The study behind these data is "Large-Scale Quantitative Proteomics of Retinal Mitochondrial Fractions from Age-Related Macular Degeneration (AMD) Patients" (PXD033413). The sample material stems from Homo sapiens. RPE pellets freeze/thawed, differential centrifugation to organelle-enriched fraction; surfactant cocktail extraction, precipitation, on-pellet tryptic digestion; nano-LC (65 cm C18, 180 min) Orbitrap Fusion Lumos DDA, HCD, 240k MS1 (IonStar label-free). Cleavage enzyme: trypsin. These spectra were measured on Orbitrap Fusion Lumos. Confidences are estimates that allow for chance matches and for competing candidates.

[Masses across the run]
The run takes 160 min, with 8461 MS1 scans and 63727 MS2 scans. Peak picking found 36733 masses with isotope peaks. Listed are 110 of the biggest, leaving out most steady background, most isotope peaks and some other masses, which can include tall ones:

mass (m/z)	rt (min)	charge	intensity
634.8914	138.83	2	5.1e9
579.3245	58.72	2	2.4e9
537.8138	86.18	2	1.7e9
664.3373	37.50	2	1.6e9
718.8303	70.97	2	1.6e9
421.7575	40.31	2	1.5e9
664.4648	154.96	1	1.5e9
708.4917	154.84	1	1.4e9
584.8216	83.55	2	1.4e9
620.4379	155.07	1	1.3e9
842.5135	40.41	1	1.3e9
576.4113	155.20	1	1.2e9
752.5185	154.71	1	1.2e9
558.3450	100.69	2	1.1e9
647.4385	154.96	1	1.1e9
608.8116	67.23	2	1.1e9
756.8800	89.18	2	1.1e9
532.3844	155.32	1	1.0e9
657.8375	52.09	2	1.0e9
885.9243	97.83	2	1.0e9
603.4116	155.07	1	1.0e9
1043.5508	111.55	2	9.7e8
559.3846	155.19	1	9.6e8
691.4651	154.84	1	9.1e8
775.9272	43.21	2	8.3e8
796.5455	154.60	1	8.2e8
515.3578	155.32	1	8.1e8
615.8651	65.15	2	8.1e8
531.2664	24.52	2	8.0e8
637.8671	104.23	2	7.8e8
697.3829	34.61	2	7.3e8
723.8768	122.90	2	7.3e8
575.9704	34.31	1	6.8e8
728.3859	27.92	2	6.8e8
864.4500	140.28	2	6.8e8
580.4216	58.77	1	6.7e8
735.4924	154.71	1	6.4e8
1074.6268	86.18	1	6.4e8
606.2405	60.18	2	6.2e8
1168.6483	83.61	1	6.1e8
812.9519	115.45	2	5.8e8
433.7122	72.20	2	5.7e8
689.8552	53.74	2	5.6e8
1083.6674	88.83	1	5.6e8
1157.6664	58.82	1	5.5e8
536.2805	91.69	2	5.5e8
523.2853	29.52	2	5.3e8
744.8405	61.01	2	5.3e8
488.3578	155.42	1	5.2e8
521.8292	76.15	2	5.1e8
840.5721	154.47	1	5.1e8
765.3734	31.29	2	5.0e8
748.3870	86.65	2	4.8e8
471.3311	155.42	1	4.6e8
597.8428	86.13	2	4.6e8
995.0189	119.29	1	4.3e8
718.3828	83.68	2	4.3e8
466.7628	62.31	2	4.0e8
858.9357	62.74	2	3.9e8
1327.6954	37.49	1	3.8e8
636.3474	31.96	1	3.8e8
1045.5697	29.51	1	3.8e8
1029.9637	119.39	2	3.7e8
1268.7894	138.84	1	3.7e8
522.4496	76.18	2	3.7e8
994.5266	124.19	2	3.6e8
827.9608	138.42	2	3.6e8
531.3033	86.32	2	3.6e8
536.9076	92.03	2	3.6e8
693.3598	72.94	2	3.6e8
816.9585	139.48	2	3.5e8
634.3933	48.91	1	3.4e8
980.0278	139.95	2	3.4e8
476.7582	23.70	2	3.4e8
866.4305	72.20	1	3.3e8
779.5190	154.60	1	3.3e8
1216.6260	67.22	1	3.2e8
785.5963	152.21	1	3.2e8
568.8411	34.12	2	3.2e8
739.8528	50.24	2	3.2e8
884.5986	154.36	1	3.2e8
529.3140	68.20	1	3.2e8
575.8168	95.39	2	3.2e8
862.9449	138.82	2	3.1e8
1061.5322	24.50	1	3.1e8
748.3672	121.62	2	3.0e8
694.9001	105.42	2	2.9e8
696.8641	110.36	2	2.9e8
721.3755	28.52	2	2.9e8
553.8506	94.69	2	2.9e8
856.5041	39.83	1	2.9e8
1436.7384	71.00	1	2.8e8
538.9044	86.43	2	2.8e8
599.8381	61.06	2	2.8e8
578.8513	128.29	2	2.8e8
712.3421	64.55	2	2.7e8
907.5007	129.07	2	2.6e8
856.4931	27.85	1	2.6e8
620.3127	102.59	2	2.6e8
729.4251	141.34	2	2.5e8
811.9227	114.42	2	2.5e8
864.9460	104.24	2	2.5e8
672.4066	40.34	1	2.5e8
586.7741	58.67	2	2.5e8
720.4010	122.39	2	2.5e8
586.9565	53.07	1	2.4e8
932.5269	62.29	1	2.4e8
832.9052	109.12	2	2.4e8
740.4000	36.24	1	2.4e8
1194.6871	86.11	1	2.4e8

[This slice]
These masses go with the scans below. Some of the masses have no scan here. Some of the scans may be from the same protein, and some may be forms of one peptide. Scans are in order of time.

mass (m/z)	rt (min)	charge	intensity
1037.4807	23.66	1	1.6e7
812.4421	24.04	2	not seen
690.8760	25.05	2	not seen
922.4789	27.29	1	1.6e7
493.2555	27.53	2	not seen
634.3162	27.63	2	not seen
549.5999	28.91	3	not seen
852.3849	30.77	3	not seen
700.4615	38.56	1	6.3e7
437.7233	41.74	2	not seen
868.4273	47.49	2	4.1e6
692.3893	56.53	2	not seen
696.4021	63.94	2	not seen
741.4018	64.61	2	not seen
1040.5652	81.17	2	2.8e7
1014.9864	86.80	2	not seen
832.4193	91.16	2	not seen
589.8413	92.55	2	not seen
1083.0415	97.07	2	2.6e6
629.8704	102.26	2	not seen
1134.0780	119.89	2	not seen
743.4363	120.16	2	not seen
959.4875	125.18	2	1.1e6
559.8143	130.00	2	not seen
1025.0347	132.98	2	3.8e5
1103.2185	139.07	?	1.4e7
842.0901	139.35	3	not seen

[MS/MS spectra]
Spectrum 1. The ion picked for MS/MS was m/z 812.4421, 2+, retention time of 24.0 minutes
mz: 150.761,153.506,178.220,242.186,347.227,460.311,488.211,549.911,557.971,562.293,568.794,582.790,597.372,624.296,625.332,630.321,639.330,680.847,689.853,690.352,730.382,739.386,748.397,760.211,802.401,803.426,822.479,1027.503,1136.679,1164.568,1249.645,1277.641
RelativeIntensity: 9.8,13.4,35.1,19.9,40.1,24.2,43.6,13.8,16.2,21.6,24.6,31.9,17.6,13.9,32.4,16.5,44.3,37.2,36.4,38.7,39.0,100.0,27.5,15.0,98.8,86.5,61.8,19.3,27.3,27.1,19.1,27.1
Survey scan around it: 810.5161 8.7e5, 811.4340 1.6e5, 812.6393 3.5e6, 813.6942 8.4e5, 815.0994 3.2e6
Proposed peptide: SREDSVKPGAHLTVK
Confidence in the match: secure, 99%
From: Heterogeneous nuclear ribonucleoprotein A3 (HNRNPA3, P51991)
Annotation:
347.227: y3
460.311: y4
488.211: b4
582.790: b11^2+
597.372: y5
630.321: b12-18^2+
639.330: b12^2+
680.847: b13-18^2+
689.853: b13^2+
690.352: b13^2+ isotope
730.382: b14-18^2+
739.386: b14^2+
802.401: b7
803.426: p-18^2+
822.479: y8
1027.503: b10
1136.679: y11
1164.568: b11
1277.641: b12

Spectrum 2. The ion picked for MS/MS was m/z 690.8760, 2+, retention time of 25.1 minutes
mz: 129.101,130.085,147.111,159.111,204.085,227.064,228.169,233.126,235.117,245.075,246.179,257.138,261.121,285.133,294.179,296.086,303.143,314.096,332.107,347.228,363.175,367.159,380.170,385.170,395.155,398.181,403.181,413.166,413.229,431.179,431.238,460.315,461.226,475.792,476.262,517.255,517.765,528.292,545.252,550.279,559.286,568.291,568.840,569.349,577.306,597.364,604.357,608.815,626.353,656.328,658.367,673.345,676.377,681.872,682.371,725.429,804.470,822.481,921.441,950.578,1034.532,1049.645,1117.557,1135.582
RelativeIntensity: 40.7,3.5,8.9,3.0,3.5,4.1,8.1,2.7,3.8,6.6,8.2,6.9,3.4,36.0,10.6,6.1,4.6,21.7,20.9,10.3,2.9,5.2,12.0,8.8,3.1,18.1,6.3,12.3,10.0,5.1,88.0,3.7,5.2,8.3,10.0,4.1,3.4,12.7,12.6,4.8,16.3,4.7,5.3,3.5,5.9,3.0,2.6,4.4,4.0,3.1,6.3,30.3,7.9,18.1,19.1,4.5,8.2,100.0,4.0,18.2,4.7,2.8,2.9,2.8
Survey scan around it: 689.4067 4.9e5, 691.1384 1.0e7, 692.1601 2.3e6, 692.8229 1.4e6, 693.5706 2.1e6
Against scan 1, this peptide measures about 243.13 Da lighter. Recurring here: scan 1's y3, y4, y5 and y8. Shifted by that mass, divided by the ion's charge: scan 1's b4 to 245.075 (b2 here), b11 to 921.441 (b9 here), b11^2+ to 461.226 (b9^2+ here), b12^2+ to 517.765 (b10^2+ here), b13^2+ to 568.291 (b11^2+ here).
Proposed peptide: EDSVKPGAHLTVK
Confidence in the match: secure, 99%
From: Heterogeneous nuclear ribonucleoprotein A3 (HNRNPA3, P51991)
Annotation:
129.101: y1-18
130.085: y1-17
147.111: y1
227.064: b2-18
228.169: y2-18
245.075: b2
246.179: y2
314.096: b3-18
332.107: b3
347.228: y3
363.175: internal-PGAH
403.181: a4
413.166: b4-18
431.179: b4
460.315: y4
461.226: b9^2+
475.792: y9^2+
476.262: internal-PGAHL
517.765: b10^2+
559.286: b11-18^2+
568.291: b11^2+
568.840: y11^2+
577.306: internal-PGAHLT
597.364: y5
608.815: b12-18^2+
626.353: y12^2+
656.328: b6
681.872: p-18^2+
682.371: p-17^2+
725.429: y7
804.470: y8-18
822.481: y8
921.441: b9
950.578: y9
1034.532: b10
1049.645: y10
1117.557: b11-18
1135.582: b11

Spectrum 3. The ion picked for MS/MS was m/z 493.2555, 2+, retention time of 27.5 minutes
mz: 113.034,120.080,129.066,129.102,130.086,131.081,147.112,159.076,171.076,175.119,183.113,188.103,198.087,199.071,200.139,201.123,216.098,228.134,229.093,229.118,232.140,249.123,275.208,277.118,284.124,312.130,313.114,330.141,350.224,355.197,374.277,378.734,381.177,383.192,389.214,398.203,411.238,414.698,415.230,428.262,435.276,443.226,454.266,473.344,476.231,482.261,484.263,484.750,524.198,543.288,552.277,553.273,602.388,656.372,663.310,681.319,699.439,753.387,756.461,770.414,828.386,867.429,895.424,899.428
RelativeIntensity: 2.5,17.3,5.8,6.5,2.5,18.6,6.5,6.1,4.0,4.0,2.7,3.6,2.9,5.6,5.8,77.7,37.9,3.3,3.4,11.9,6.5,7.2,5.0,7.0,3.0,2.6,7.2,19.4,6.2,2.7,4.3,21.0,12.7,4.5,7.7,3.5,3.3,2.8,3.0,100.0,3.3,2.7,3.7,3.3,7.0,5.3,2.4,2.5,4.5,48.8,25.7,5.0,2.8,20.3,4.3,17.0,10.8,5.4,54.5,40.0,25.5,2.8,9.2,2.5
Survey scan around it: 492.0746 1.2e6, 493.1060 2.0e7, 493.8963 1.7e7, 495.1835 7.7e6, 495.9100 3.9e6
Proposed peptide: TNNIDPVGR
Confidence in the match: secure, 99%
From: Guanine nucleotide-binding protein G(I)/G(S)/G(T) subunit beta-1 (GNB1, P62873)
Annotation:
175.119: y1
188.103: a2
198.087: b2-18
199.071: b2-17
200.139: internal-NI-28
201.123: internal-ID-28
216.098: b2
228.134: internal-NI
229.093: internal-NN
229.118: internal-ID
232.140: y2
312.130: b3-18
313.114: b3-17
330.141: b3
411.238: y4-17
415.230: a4
428.262: y4
443.226: b4
543.288: y5
656.372: y6
753.387: y7-17
770.414: y7
867.429: y8-17

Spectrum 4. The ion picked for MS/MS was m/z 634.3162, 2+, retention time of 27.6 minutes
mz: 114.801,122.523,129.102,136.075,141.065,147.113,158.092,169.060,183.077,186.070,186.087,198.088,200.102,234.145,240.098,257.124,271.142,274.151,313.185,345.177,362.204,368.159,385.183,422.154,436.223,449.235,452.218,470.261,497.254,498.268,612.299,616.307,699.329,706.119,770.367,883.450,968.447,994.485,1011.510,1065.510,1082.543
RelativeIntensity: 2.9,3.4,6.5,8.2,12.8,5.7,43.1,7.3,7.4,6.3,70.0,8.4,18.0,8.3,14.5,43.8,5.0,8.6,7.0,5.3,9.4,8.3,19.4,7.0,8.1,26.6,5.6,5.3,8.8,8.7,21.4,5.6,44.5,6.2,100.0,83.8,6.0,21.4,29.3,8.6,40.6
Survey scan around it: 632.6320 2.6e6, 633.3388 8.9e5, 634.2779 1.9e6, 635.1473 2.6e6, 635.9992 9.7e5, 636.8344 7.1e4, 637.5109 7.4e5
Proposed peptide: NAAQLASYSQSK
Confidence in the match: secure, 99%
From: Mitochondrial 2-oxoglutarate/malate carrier protein (SLC25A11, Q02978)
Annotation:
129.102: y1-18
136.075: immonium Y
147.113: y1
158.092: a2
169.060: b2-17
186.087: b2
200.102: internal-AQ
234.145: y2
240.098: b3-17
257.124: b3
271.142: internal-AAQ
313.185: internal-AQL
345.177: y3-17
362.204: y3
368.159: b4-17
385.183: b4
449.235: y4
497.254: y9-18^2+
498.268: b5
612.299: y5
699.329: y6
770.367: y7
883.450: y8
994.485: y9-17
1011.510: y9
1065.510: y10-17
1082.543: y10

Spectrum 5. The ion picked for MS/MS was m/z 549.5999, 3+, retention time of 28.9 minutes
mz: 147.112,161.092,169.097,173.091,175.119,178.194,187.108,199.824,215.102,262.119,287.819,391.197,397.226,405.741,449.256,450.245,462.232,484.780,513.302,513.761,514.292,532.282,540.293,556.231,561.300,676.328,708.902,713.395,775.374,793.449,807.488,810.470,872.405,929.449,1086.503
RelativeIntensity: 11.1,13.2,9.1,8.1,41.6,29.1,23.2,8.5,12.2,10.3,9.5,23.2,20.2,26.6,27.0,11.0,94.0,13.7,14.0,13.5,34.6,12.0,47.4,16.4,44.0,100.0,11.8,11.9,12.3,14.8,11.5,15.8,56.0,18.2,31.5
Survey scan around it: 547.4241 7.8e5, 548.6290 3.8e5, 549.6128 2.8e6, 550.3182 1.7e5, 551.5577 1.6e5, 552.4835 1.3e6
Proposed peptide: STKPVEDDVDVASER
Confidence in the match: secure, 99%
From: ATP-binding cassette sub-family A member 2 (ABCA2, Q9BZC7)
Annotation:
161.092: a2
175.119: y1
187.108: internal-DV-28
215.102: internal-DV
391.197: y3
462.232: y4
513.302: b5
561.300: y5
676.328: y6
872.405: b8
1086.503: b10

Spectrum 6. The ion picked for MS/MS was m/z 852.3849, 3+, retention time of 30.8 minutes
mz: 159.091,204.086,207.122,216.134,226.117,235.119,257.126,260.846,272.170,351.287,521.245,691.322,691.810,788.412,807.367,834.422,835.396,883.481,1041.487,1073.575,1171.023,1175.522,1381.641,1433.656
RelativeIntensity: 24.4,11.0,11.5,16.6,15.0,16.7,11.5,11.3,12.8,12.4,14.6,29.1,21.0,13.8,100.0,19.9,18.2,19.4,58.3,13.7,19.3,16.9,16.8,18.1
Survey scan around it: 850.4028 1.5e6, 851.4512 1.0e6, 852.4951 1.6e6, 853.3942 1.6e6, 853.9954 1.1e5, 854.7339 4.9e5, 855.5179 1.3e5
Proposed peptide: SKSEQQVEEEPGWPHPQSC[Carbamidomethyl]STK
Confidence in the match: uncertain, 60%
Alternative assignments: anything else (uncertain, 40%)
From: Rab effector MyRIP (MYRIP, Q8NFW9), if the peptide is right
Annotation:
159.091: immonium W
216.134: b2
226.117: internal-PQ
235.119: internal-PH
257.126: internal-QQ
521.245: y9^2+
691.322: y12^2+
807.367: y7
1041.487: y9
1381.641: y12

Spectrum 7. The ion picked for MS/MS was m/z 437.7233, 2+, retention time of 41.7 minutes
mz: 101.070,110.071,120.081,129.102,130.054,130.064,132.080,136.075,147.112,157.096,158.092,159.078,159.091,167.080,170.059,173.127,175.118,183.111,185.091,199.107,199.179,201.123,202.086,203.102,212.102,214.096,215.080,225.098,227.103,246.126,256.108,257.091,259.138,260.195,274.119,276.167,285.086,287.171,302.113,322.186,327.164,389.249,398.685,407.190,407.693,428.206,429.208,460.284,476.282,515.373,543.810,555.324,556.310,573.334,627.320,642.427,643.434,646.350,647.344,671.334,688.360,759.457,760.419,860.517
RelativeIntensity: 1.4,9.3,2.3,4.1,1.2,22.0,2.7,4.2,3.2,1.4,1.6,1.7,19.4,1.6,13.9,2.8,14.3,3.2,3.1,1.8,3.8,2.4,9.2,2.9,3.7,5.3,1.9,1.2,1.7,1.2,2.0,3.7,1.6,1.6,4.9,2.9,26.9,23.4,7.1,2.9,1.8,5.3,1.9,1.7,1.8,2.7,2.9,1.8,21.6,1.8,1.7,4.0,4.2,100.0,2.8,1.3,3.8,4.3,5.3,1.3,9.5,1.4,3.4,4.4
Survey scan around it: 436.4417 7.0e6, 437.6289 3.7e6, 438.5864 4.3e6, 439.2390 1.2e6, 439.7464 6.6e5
Proposed peptide: WDPSLTR
Confidence in the match: secure, 99%
From: Mannosyl-oligosaccharide glucosidase (MOGS, Q13724)
Annotation:
157.096: internal-PS-28
158.092: y1-17
159.091: immonium W
167.080: internal-PS-18
173.127: internal-SL-28
175.118: y1
183.111: internal-SL-18
185.091: internal-PS
201.123: internal-SL
259.138: y2-17
274.119: a2
276.167: y2
287.171: y5^2+
302.113: b2
389.249: y3
429.208: p-17^2+
476.282: y4
555.324: y5-18
556.310: y5-17
573.334: y5
671.334: y6-17
688.360: y6

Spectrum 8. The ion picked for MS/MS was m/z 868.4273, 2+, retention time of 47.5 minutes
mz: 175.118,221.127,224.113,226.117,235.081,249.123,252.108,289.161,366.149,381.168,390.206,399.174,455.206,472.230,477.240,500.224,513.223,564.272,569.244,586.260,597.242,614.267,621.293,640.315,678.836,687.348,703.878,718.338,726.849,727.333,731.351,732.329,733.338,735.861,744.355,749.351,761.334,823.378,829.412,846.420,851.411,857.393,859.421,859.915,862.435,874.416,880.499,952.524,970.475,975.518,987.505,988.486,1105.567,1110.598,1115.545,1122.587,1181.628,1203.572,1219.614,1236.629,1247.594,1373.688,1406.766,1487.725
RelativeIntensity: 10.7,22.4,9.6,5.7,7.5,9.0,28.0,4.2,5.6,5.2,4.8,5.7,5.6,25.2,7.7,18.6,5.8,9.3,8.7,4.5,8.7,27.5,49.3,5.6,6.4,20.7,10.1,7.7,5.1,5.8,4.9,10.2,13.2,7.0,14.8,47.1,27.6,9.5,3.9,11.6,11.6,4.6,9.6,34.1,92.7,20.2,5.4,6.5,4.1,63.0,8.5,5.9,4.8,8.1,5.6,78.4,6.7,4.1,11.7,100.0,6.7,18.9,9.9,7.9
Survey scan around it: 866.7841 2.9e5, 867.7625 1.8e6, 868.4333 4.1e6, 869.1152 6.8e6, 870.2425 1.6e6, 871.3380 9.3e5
Proposed peptide: TFNHNFILQGSSTNR
Confidence in the match: secure, 99%
From: Rab effector MyRIP (MYRIP, Q8NFW9)
Annotation:
175.118: y1
221.127: a2
224.113: internal-NH-28
249.123: b2
252.108: internal-NH
289.161: y2
366.149: internal-NHN
390.206: y3
399.174: internal-FNH
472.230: a4
477.240: y4
500.224: b4
513.223: internal-FNHN
564.272: y5
597.242: b5-17
614.267: b5
621.293: y6
678.836: y12-17^2+
687.348: y12^2+
732.329: y7-17
733.338: a6
735.861: y13-17^2+
749.351: y7
761.334: b6
846.420: a7
857.393: b7-17
859.421: p-18^2+
859.915: p-17^2+
862.435: y8
874.416: b7
970.475: b8-17
975.518: y9
987.505: b8
1105.567: y10-17
1122.587: y10
1219.614: y11-17
1236.629: y11
1373.688: y12
1487.725: y13

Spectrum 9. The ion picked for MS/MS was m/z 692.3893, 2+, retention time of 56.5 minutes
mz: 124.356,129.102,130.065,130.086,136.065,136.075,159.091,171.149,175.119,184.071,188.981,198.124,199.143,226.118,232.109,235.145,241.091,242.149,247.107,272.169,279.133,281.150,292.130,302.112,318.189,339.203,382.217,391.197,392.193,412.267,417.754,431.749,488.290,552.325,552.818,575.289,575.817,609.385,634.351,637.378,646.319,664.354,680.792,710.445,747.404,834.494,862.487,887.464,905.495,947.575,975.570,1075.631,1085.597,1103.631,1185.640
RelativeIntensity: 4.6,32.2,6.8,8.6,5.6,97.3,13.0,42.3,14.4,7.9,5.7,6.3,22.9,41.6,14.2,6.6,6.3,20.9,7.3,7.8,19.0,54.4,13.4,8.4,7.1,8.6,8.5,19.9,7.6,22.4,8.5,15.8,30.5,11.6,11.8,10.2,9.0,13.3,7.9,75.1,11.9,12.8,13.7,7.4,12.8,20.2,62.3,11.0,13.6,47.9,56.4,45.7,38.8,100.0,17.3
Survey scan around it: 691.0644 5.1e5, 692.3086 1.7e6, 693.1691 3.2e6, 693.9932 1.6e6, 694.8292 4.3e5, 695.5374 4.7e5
Proposed peptide: VVGRPQPQLQYV
Confidence in the match: secure, 99%
From: Mannosyl-oligosaccharide glucosidase (MOGS, Q13724)
Annotation:
136.075: immonium Y
171.149: a2
198.124: internal-PQ-28
199.143: b2
226.118: internal-PQ
242.149: internal-QL
281.150: y2
292.130: internal-QY
339.203: internal-PQL
382.217: internal-RPQ
391.197: y3-18
412.267: b4
431.749: b8^2+
488.290: b9^2+
552.325: b10^2+
609.385: a6
637.378: b6
747.404: y6
834.494: a8
862.487: b8
947.575: a9
975.570: b9
1075.631: a10
1103.631: b10
1185.640: y10

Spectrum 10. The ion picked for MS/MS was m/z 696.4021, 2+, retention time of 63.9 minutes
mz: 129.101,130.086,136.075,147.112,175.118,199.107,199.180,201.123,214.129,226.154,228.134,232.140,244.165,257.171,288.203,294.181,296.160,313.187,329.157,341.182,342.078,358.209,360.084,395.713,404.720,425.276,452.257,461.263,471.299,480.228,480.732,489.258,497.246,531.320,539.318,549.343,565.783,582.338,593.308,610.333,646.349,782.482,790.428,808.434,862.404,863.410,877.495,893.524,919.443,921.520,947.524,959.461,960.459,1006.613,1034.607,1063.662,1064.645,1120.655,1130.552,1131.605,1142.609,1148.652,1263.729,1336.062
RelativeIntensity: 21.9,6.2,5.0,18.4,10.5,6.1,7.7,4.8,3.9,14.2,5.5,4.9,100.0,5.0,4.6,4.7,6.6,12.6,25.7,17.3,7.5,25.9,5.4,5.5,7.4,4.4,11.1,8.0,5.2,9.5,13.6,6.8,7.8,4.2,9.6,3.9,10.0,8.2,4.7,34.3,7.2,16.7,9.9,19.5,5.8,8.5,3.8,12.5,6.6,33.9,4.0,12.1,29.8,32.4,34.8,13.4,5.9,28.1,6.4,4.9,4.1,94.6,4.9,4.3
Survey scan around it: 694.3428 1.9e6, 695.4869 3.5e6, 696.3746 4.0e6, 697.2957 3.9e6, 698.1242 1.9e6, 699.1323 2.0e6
Proposed peptide: GRDPALPTLLNPK
Confidence in the match: secure, 99%
From: Mannosyl-oligosaccharide glucosidase (MOGS, Q13724)
Annotation:
129.101: y1-18
130.086: y1-17
147.112: y1
199.107: internal-PT
214.129: b2
226.154: y2-18
228.134: internal-LN
244.165: y2
329.157: b3
341.182: y3-17
358.209: y3
395.713: b8-18^2+
404.720: b8^2+
425.276: internal-LPTL
452.257: b9-18^2+
461.263: b9^2+
471.299: y4
480.228: b5-17
497.246: b5
539.318: internal-PTLLN
582.338: a6
593.308: b6-17
610.333: b6
782.482: y7
790.428: b8-18
808.434: b8
893.524: a9
921.520: b9
1006.613: a10
1034.607: b10
1063.662: y10
1120.655: a11
1131.605: b11-17
1148.652: b11

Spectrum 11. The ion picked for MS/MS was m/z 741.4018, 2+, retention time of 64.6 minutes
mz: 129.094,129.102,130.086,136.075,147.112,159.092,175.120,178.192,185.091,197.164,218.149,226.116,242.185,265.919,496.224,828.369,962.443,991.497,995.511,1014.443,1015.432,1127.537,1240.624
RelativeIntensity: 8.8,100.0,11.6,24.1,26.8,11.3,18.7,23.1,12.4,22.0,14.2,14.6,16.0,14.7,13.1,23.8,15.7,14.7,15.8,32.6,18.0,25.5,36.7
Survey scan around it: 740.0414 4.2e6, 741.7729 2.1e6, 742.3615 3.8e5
Proposed peptide: KLIIWDSYTTNK
Confidence in the match: probable, 90%
From: Guanine nucleotide-binding protein G(I)/G(S)/G(T) subunit beta-1 (GNB1, P62873) (or a close relative)
Annotation:
129.102: y1-18
130.086: y1-17
136.075: immonium Y
147.112: y1
159.092: immonium W
242.185: b2
828.369: y7
1014.443: y8
1127.537: y9
1240.624: y10

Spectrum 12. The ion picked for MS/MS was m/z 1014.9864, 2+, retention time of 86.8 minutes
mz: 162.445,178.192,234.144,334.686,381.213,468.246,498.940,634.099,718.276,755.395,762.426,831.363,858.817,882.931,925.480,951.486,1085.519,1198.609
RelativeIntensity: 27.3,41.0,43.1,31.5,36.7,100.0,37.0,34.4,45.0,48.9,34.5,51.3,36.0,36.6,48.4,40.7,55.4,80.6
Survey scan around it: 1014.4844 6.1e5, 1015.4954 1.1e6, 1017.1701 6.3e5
Proposed peptide: TYSHDNIIC[Carbamidomethyl]GITSVSFSK
Confidence in the match: probable, 90%
From: Guanine nucleotide-binding protein G(I)/G(S)/G(T) subunit beta-1 (GNB1, P62873)
Annotation:
234.144: y2
381.213: y3
468.246: y4
718.276: b6
755.395: y7
831.363: b7
882.931: y16^2+
1085.519: y10
1198.609: y11

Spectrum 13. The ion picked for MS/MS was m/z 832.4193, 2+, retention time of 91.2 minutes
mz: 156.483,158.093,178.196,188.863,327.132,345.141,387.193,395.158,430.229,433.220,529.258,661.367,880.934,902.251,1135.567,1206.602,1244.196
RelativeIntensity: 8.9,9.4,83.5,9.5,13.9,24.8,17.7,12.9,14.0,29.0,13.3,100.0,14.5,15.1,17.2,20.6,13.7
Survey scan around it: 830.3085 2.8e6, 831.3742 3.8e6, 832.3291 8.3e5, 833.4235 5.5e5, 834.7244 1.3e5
Proposed peptide: AASDIAMTELPPTHPI
Confidence in the match: probable, 90%
From: 14-3-3 protein epsilon (YWHAE, P62258)
Annotation:
327.132: b4-18
345.141: b4
529.258: b6
661.367: y6
1135.567: y10
1206.602: y11

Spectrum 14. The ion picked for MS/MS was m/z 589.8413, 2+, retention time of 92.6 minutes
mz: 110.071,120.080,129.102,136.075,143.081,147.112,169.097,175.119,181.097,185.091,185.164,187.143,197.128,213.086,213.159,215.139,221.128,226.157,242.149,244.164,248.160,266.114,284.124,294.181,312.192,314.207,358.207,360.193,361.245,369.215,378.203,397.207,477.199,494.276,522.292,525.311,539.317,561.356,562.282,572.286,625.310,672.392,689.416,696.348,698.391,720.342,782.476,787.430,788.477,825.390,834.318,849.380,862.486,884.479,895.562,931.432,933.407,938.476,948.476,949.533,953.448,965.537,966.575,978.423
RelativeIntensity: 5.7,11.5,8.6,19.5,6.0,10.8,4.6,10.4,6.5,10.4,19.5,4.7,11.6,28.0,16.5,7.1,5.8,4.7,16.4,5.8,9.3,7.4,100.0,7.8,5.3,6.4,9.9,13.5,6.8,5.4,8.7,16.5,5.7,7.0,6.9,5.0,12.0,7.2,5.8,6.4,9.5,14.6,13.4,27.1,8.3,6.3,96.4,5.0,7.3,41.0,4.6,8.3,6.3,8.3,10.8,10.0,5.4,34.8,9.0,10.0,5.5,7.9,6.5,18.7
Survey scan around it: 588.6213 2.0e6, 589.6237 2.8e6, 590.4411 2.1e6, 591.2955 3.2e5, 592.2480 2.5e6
Relative to scan 10, the neutral mass is about 213.12 Da lighter. Shared peaks include scan 10's y1, y2, y3 and y7. Moved by the same mass: that scan's b5 to 284.124 (b3 here), b6 to 397.207 (b4 here).
Proposed peptide: DPALPTLLNPK
Confidence in the match: secure, 99%
From: Mannosyl-oligosaccharide glucosidase (MOGS, Q13724)
Annotation:
129.102: y1-18
147.112: y1
185.091: a2
213.086: b2
244.164: y2
266.114: b3-18
284.124: b3
294.181: internal-LPT-18
312.192: internal-LPT
358.207: y3
369.215: a4
397.207: b4
539.317: internal-PTLLN
782.476: y7
895.562: y8
Likely co-fragmented peptide: KPTFMDEEVQSILTK, 3+, precursor 589.30. Ions: b2 226.157, y2 248.160, y3 361.245, y5 561.356, y6 689.416, b6 720.342, b7 849.380, b8 978.423

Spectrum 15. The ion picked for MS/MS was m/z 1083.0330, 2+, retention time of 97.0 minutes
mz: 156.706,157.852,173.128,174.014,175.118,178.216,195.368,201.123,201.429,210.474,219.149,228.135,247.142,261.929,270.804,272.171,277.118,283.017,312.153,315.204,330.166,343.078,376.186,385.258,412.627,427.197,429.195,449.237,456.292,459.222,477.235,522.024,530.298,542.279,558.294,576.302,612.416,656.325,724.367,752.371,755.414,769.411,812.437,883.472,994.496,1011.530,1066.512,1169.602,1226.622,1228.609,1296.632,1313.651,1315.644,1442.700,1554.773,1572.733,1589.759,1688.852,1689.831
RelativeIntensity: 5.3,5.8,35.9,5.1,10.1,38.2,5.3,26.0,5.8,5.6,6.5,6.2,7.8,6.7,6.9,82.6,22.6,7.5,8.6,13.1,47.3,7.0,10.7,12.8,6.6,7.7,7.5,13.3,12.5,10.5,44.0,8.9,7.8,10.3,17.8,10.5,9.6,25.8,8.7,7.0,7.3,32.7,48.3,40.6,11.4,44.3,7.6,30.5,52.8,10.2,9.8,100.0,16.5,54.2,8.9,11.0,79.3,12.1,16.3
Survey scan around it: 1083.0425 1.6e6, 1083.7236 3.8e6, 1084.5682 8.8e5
Proposed peptide: SIEFVFESGSAQAGGNQALPR
Confidence in the match: secure, 99%
From: Mannosyl-oligosaccharide glucosidase (MOGS, Q13724)
Annotation:
173.128: a2
175.118: y1
201.123: b2
219.149: internal-FV-28
247.142: internal-FV
272.171: y2
277.118: internal-EF
312.153: b3-18
330.166: b3
376.186: internal-EFV
385.258: y3
449.237: a4
456.292: y4
459.222: b4-18
477.235: b4
558.294: b5-18
576.302: b5
755.414: y7
812.437: y8
883.472: y9
994.496: y10-17
1011.530: y10
1169.602: y12
1226.622: y13
1296.632: y14-17
1313.651: y14
1442.700: y15
1572.733: y16-17
1589.759: y16

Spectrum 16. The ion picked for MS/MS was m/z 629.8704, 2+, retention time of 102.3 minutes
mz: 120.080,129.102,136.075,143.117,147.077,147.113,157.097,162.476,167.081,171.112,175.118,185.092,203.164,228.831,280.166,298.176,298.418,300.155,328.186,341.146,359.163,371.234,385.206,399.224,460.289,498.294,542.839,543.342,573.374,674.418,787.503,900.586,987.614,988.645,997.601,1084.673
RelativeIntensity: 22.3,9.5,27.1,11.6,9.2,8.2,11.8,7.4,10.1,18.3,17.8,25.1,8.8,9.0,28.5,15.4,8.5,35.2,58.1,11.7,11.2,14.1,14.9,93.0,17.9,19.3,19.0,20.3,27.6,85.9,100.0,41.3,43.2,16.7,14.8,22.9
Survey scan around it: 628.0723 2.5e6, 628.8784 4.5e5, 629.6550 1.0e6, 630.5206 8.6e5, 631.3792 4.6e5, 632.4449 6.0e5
Proposed peptide: SSPSILTLTAIR
Confidence in the match: secure, 99%
From: BOS complex subunit NOMO2 (NOMO2, Q5JPE7) (or a close relative)
Annotation:
147.077: a2
157.097: internal-SP-28
167.081: internal-SP-18
175.118: y1
185.092: internal-SP
280.166: internal-PSI-18
298.176: internal-PSI
341.146: b4-18
385.206: internal-SPSI
460.289: y4
542.839: y10^2+
543.342: y10^2+ isotope
573.374: y5
674.418: y6
787.503: y7
900.586: y8
987.614: y9
1084.673: y10

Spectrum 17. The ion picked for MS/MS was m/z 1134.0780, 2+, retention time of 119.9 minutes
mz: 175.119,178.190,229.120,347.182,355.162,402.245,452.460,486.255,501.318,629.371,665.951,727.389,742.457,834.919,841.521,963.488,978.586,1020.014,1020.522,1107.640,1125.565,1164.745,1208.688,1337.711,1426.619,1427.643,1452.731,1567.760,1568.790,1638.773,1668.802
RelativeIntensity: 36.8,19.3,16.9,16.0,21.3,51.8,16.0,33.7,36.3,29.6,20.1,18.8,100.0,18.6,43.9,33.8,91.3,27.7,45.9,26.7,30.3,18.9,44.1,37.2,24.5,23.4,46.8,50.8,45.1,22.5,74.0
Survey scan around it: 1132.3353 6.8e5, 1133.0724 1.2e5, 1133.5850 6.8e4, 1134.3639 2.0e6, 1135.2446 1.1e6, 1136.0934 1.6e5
Proposed peptide: LDLSGLTDDETEHVLQVVQR
Confidence in the match: secure, 99%
From: Rab effector MyRIP (MYRIP, Q8NFW9)
Annotation:
175.119: y1
229.120: b2
402.245: y3
486.255: b5
501.318: y4
629.371: y5
742.457: y6
834.919: y14^2+
841.521: y7
963.488: y17^2+
978.586: y8
1020.014: y18^2+
1020.522: y18^2+ isotope
1107.640: y9
1125.565: p-17^2+
1208.688: y10
1337.711: y11
1426.619: b13
1452.731: y12
1567.760: y13
1638.773: b15
1668.802: y14

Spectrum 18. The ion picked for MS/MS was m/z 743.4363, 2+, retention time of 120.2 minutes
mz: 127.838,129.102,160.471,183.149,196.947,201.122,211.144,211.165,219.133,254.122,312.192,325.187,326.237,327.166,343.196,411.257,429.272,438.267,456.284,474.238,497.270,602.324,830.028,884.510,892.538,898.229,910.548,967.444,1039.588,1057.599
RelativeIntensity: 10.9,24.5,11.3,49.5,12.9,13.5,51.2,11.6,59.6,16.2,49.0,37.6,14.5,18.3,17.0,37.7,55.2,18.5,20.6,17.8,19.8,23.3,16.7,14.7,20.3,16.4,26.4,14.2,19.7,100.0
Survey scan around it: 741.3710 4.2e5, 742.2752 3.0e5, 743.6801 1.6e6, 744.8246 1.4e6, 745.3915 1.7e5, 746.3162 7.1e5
Proposed peptide: AGLTLKPQTFPLTV
Confidence in the match: probable, 90%
From: BOS complex subunit NOMO2 (NOMO2, Q5JPE7) (or a close relative)
Annotation:
183.149: internal-PL-28
201.122: y2-18
211.144: internal-PL
219.133: y2
312.192: internal-PLT
325.187: b4-18
327.166: internal-PQT
343.196: b4
411.257: y4-18
429.272: y4
438.267: b5-18
456.284: b5
474.238: internal-PQTF
892.538: b9-18
910.548: b9
1039.588: b10-18
1057.599: b10

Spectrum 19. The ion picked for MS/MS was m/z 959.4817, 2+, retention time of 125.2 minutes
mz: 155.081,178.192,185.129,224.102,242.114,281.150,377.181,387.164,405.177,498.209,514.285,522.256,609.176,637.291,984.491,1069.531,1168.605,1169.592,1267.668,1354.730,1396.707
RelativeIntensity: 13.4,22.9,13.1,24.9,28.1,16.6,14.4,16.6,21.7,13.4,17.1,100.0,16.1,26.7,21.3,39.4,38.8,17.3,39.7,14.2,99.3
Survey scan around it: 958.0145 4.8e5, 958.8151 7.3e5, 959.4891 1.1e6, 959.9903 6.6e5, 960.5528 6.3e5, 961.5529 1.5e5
Proposed peptide: AIIDTFVGHDVVEPGSYV
Confidence in the match: probable, 90%
From: ATP-binding cassette sub-family A member 2 (ABCA2, Q9BZC7)
Annotation:
155.081: internal-PG
185.129: b2
224.102: internal-PGS-18
242.114: internal-PGS
281.150: y2
405.177: internal-PGSY
514.285: b5
522.256: y5
1069.531: b10
1168.605: b11
1267.668: b12
1396.707: b13

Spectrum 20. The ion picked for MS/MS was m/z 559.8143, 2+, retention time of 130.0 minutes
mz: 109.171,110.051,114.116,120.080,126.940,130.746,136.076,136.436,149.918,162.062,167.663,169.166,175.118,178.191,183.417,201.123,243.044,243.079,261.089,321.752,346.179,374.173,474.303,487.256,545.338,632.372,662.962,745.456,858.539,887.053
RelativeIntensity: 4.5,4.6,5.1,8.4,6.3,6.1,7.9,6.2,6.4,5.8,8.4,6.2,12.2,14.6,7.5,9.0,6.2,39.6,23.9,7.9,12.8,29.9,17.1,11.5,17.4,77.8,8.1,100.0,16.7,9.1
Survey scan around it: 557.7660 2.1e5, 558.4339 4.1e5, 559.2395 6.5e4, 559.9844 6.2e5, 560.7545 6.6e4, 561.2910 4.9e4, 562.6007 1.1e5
Proposed peptide: [Acetyl]-SMILSASVIR
Confidence in the match: secure, 99%
From: Vesicle-trafficking protein SEC22a (SEC22A, Q96IW7)
Annotation:
175.118: y1
201.123: internal-LS
243.079: b2-18
261.089: b2
346.179: a3
374.173: b3
474.303: y4
487.256: b4
545.338: y5
632.372: y6
745.456: y7
858.539: y8

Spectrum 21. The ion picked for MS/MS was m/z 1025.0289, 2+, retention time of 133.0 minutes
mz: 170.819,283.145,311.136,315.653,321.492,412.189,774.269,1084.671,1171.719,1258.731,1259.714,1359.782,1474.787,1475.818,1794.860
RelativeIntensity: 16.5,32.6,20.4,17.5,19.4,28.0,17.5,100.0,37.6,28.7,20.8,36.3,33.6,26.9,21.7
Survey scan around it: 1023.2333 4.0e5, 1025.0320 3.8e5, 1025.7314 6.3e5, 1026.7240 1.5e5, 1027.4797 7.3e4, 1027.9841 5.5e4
Proposed peptide: FYTYDTSSPSILTLTAIR
Confidence in the match: probable, 90%
From: BOS complex subunit NOMO2 (NOMO2, Q5JPE7) (or a close relative)
Annotation:
283.145: a2
311.136: b2
412.189: b3
1084.671: y10
1171.719: y11
1258.731: y12
1359.782: y13
1474.787: y14

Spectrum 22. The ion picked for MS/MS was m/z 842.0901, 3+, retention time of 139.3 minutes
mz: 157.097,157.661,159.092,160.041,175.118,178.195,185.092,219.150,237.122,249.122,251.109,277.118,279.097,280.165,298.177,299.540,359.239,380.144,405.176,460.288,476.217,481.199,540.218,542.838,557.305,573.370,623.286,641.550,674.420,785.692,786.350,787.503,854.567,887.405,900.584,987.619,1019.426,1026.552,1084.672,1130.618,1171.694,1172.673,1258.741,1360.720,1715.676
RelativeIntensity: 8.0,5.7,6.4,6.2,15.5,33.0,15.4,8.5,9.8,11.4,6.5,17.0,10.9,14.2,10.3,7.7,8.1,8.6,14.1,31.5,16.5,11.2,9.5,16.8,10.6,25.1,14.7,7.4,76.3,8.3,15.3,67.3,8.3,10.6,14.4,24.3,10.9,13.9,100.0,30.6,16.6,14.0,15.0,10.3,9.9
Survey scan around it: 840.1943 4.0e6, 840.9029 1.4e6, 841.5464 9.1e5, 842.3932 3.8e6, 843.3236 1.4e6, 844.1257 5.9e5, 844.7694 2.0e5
Relative to scan 21, the neutral mass is about 475.21 Da heavier. Shared peaks include that scan's y10, y11 and y12. Moved by the same mass: that scan's b2 to 786.350 (b6 here), b3 to 887.405 (b7 here).
Proposed peptide: FEQAFYTYDTSSPSILTLTAIR
Confidence in the match: secure, 99%
From: BOS complex subunit NOMO2 (NOMO2, Q5JPE7) (or a close relative)
Annotation:
157.097: internal-SP-28
175.118: y1
185.092: internal-SP
249.122: a2
277.118: b2
279.097: internal-YD
280.165: internal-PSI-18
298.177: internal-PSI
359.239: y3
380.144: internal-TYD
405.176: b3
460.288: y4
476.217: b4
542.838: y10^2+
573.370: y5
623.286: b5
674.420: y6
786.350: b6
787.503: y7
887.405: b7
900.584: y8
987.619: y9
1084.672: y10
1171.694: y11
1258.741: y12

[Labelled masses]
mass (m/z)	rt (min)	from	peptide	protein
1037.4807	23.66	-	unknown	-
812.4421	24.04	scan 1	SREDSVKPGAHLTVK	HNRNPA3
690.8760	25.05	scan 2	EDSVKPGAHLTVK	HNRNPA3
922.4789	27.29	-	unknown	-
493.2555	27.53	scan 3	TNNIDPVGR	GNB1
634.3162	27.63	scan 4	NAAQLASYSQSK	SLC25A11
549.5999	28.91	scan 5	STKPVEDDVDVASER	ABCA2
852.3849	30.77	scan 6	SKSEQQVEEEPGWPHPQSC[Carbamidomethyl]STK (uncertain)	MYRIP, if the peptide is right
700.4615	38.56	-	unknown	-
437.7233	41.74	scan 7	WDPSLTR	MOGS
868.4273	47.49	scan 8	TFNHNFILQGSSTNR	MYRIP
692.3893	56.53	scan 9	VVGRPQPQLQYV	MOGS
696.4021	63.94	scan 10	GRDPALPTLLNPK	MOGS
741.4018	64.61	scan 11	KLIIWDSYTTNK	GNB1 (or a close relative)
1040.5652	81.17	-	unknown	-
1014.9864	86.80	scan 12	TYSHDNIIC[Carbamidomethyl]GITSVSFSK	GNB1
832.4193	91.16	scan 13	AASDIAMTELPPTHPI	YWHAE
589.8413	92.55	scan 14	DPALPTLLNPK	MOGS
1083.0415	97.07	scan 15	SIEFVFESGSAQAGGNQALPR	MOGS
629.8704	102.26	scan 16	SSPSILTLTAIR	NOMO2 (or a close relative)
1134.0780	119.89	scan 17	LDLSGLTDDETEHVLQVVQR	MYRIP
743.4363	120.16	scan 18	AGLTLKPQTFPLTV	NOMO2 (or a close relative)
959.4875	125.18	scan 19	AIIDTFVGHDVVEPGSYV	ABCA2
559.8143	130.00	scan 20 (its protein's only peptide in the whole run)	[Acetyl]-SMILSASVIR	SEC22A (rests on one peptide)
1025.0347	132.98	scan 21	FYTYDTSSPSILTLTAIR	NOMO2 (or a close relative)
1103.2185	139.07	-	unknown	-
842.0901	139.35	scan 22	FEQAFYTYDTSSPSILTLTAIR	NOMO2 (or a close relative)

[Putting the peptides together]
- Scans 1 and 2: 2 peptides of Heterogeneous nuclear ribonucleoprotein A3 (HNRNPA3, P51991). These scans cover residues 112-126 of its 378 residues.
- Scans 3, 11 and 12: 3 peptides of Guanine nucleotide-binding protein G(I)/G(S)/G(T) subunit beta-1 (GNB1, P62873). These scans cover residues 34-42, 78-89 and 263-280 of its 340 residues. 1 of the peptides could also come from a close relative.
- Scans 5 and 19: 2 peptides of ATP-binding cassette sub-family A member 2 (ABCA2, Q9BZC7). These scans cover residues 669-686 and 2023-2037 of its 2435 residues.
- Scans 7, 9, 10, 14 and 15: 5 peptides of Mannosyl-oligosaccharide glucosidase (MOGS, Q13724). These scans cover residues 331-351, 462-468, 564-576 and 675-686 of its 837 residues.
- Scans 8 and 17: 2 peptides of Rab effector MyRIP (MYRIP, Q8NFW9). These scans cover residues 5-24 and 823-837 of its 859 residues. Scan 6 may belong here too.
- Scans 16, 18, 21 and 22: 4 peptides of BOS complex subunit NOMO2 (NOMO2, Q5JPE7). These scans cover residues 475-488 and 644-665 of its 1267 residues. Each could also come from a close relative.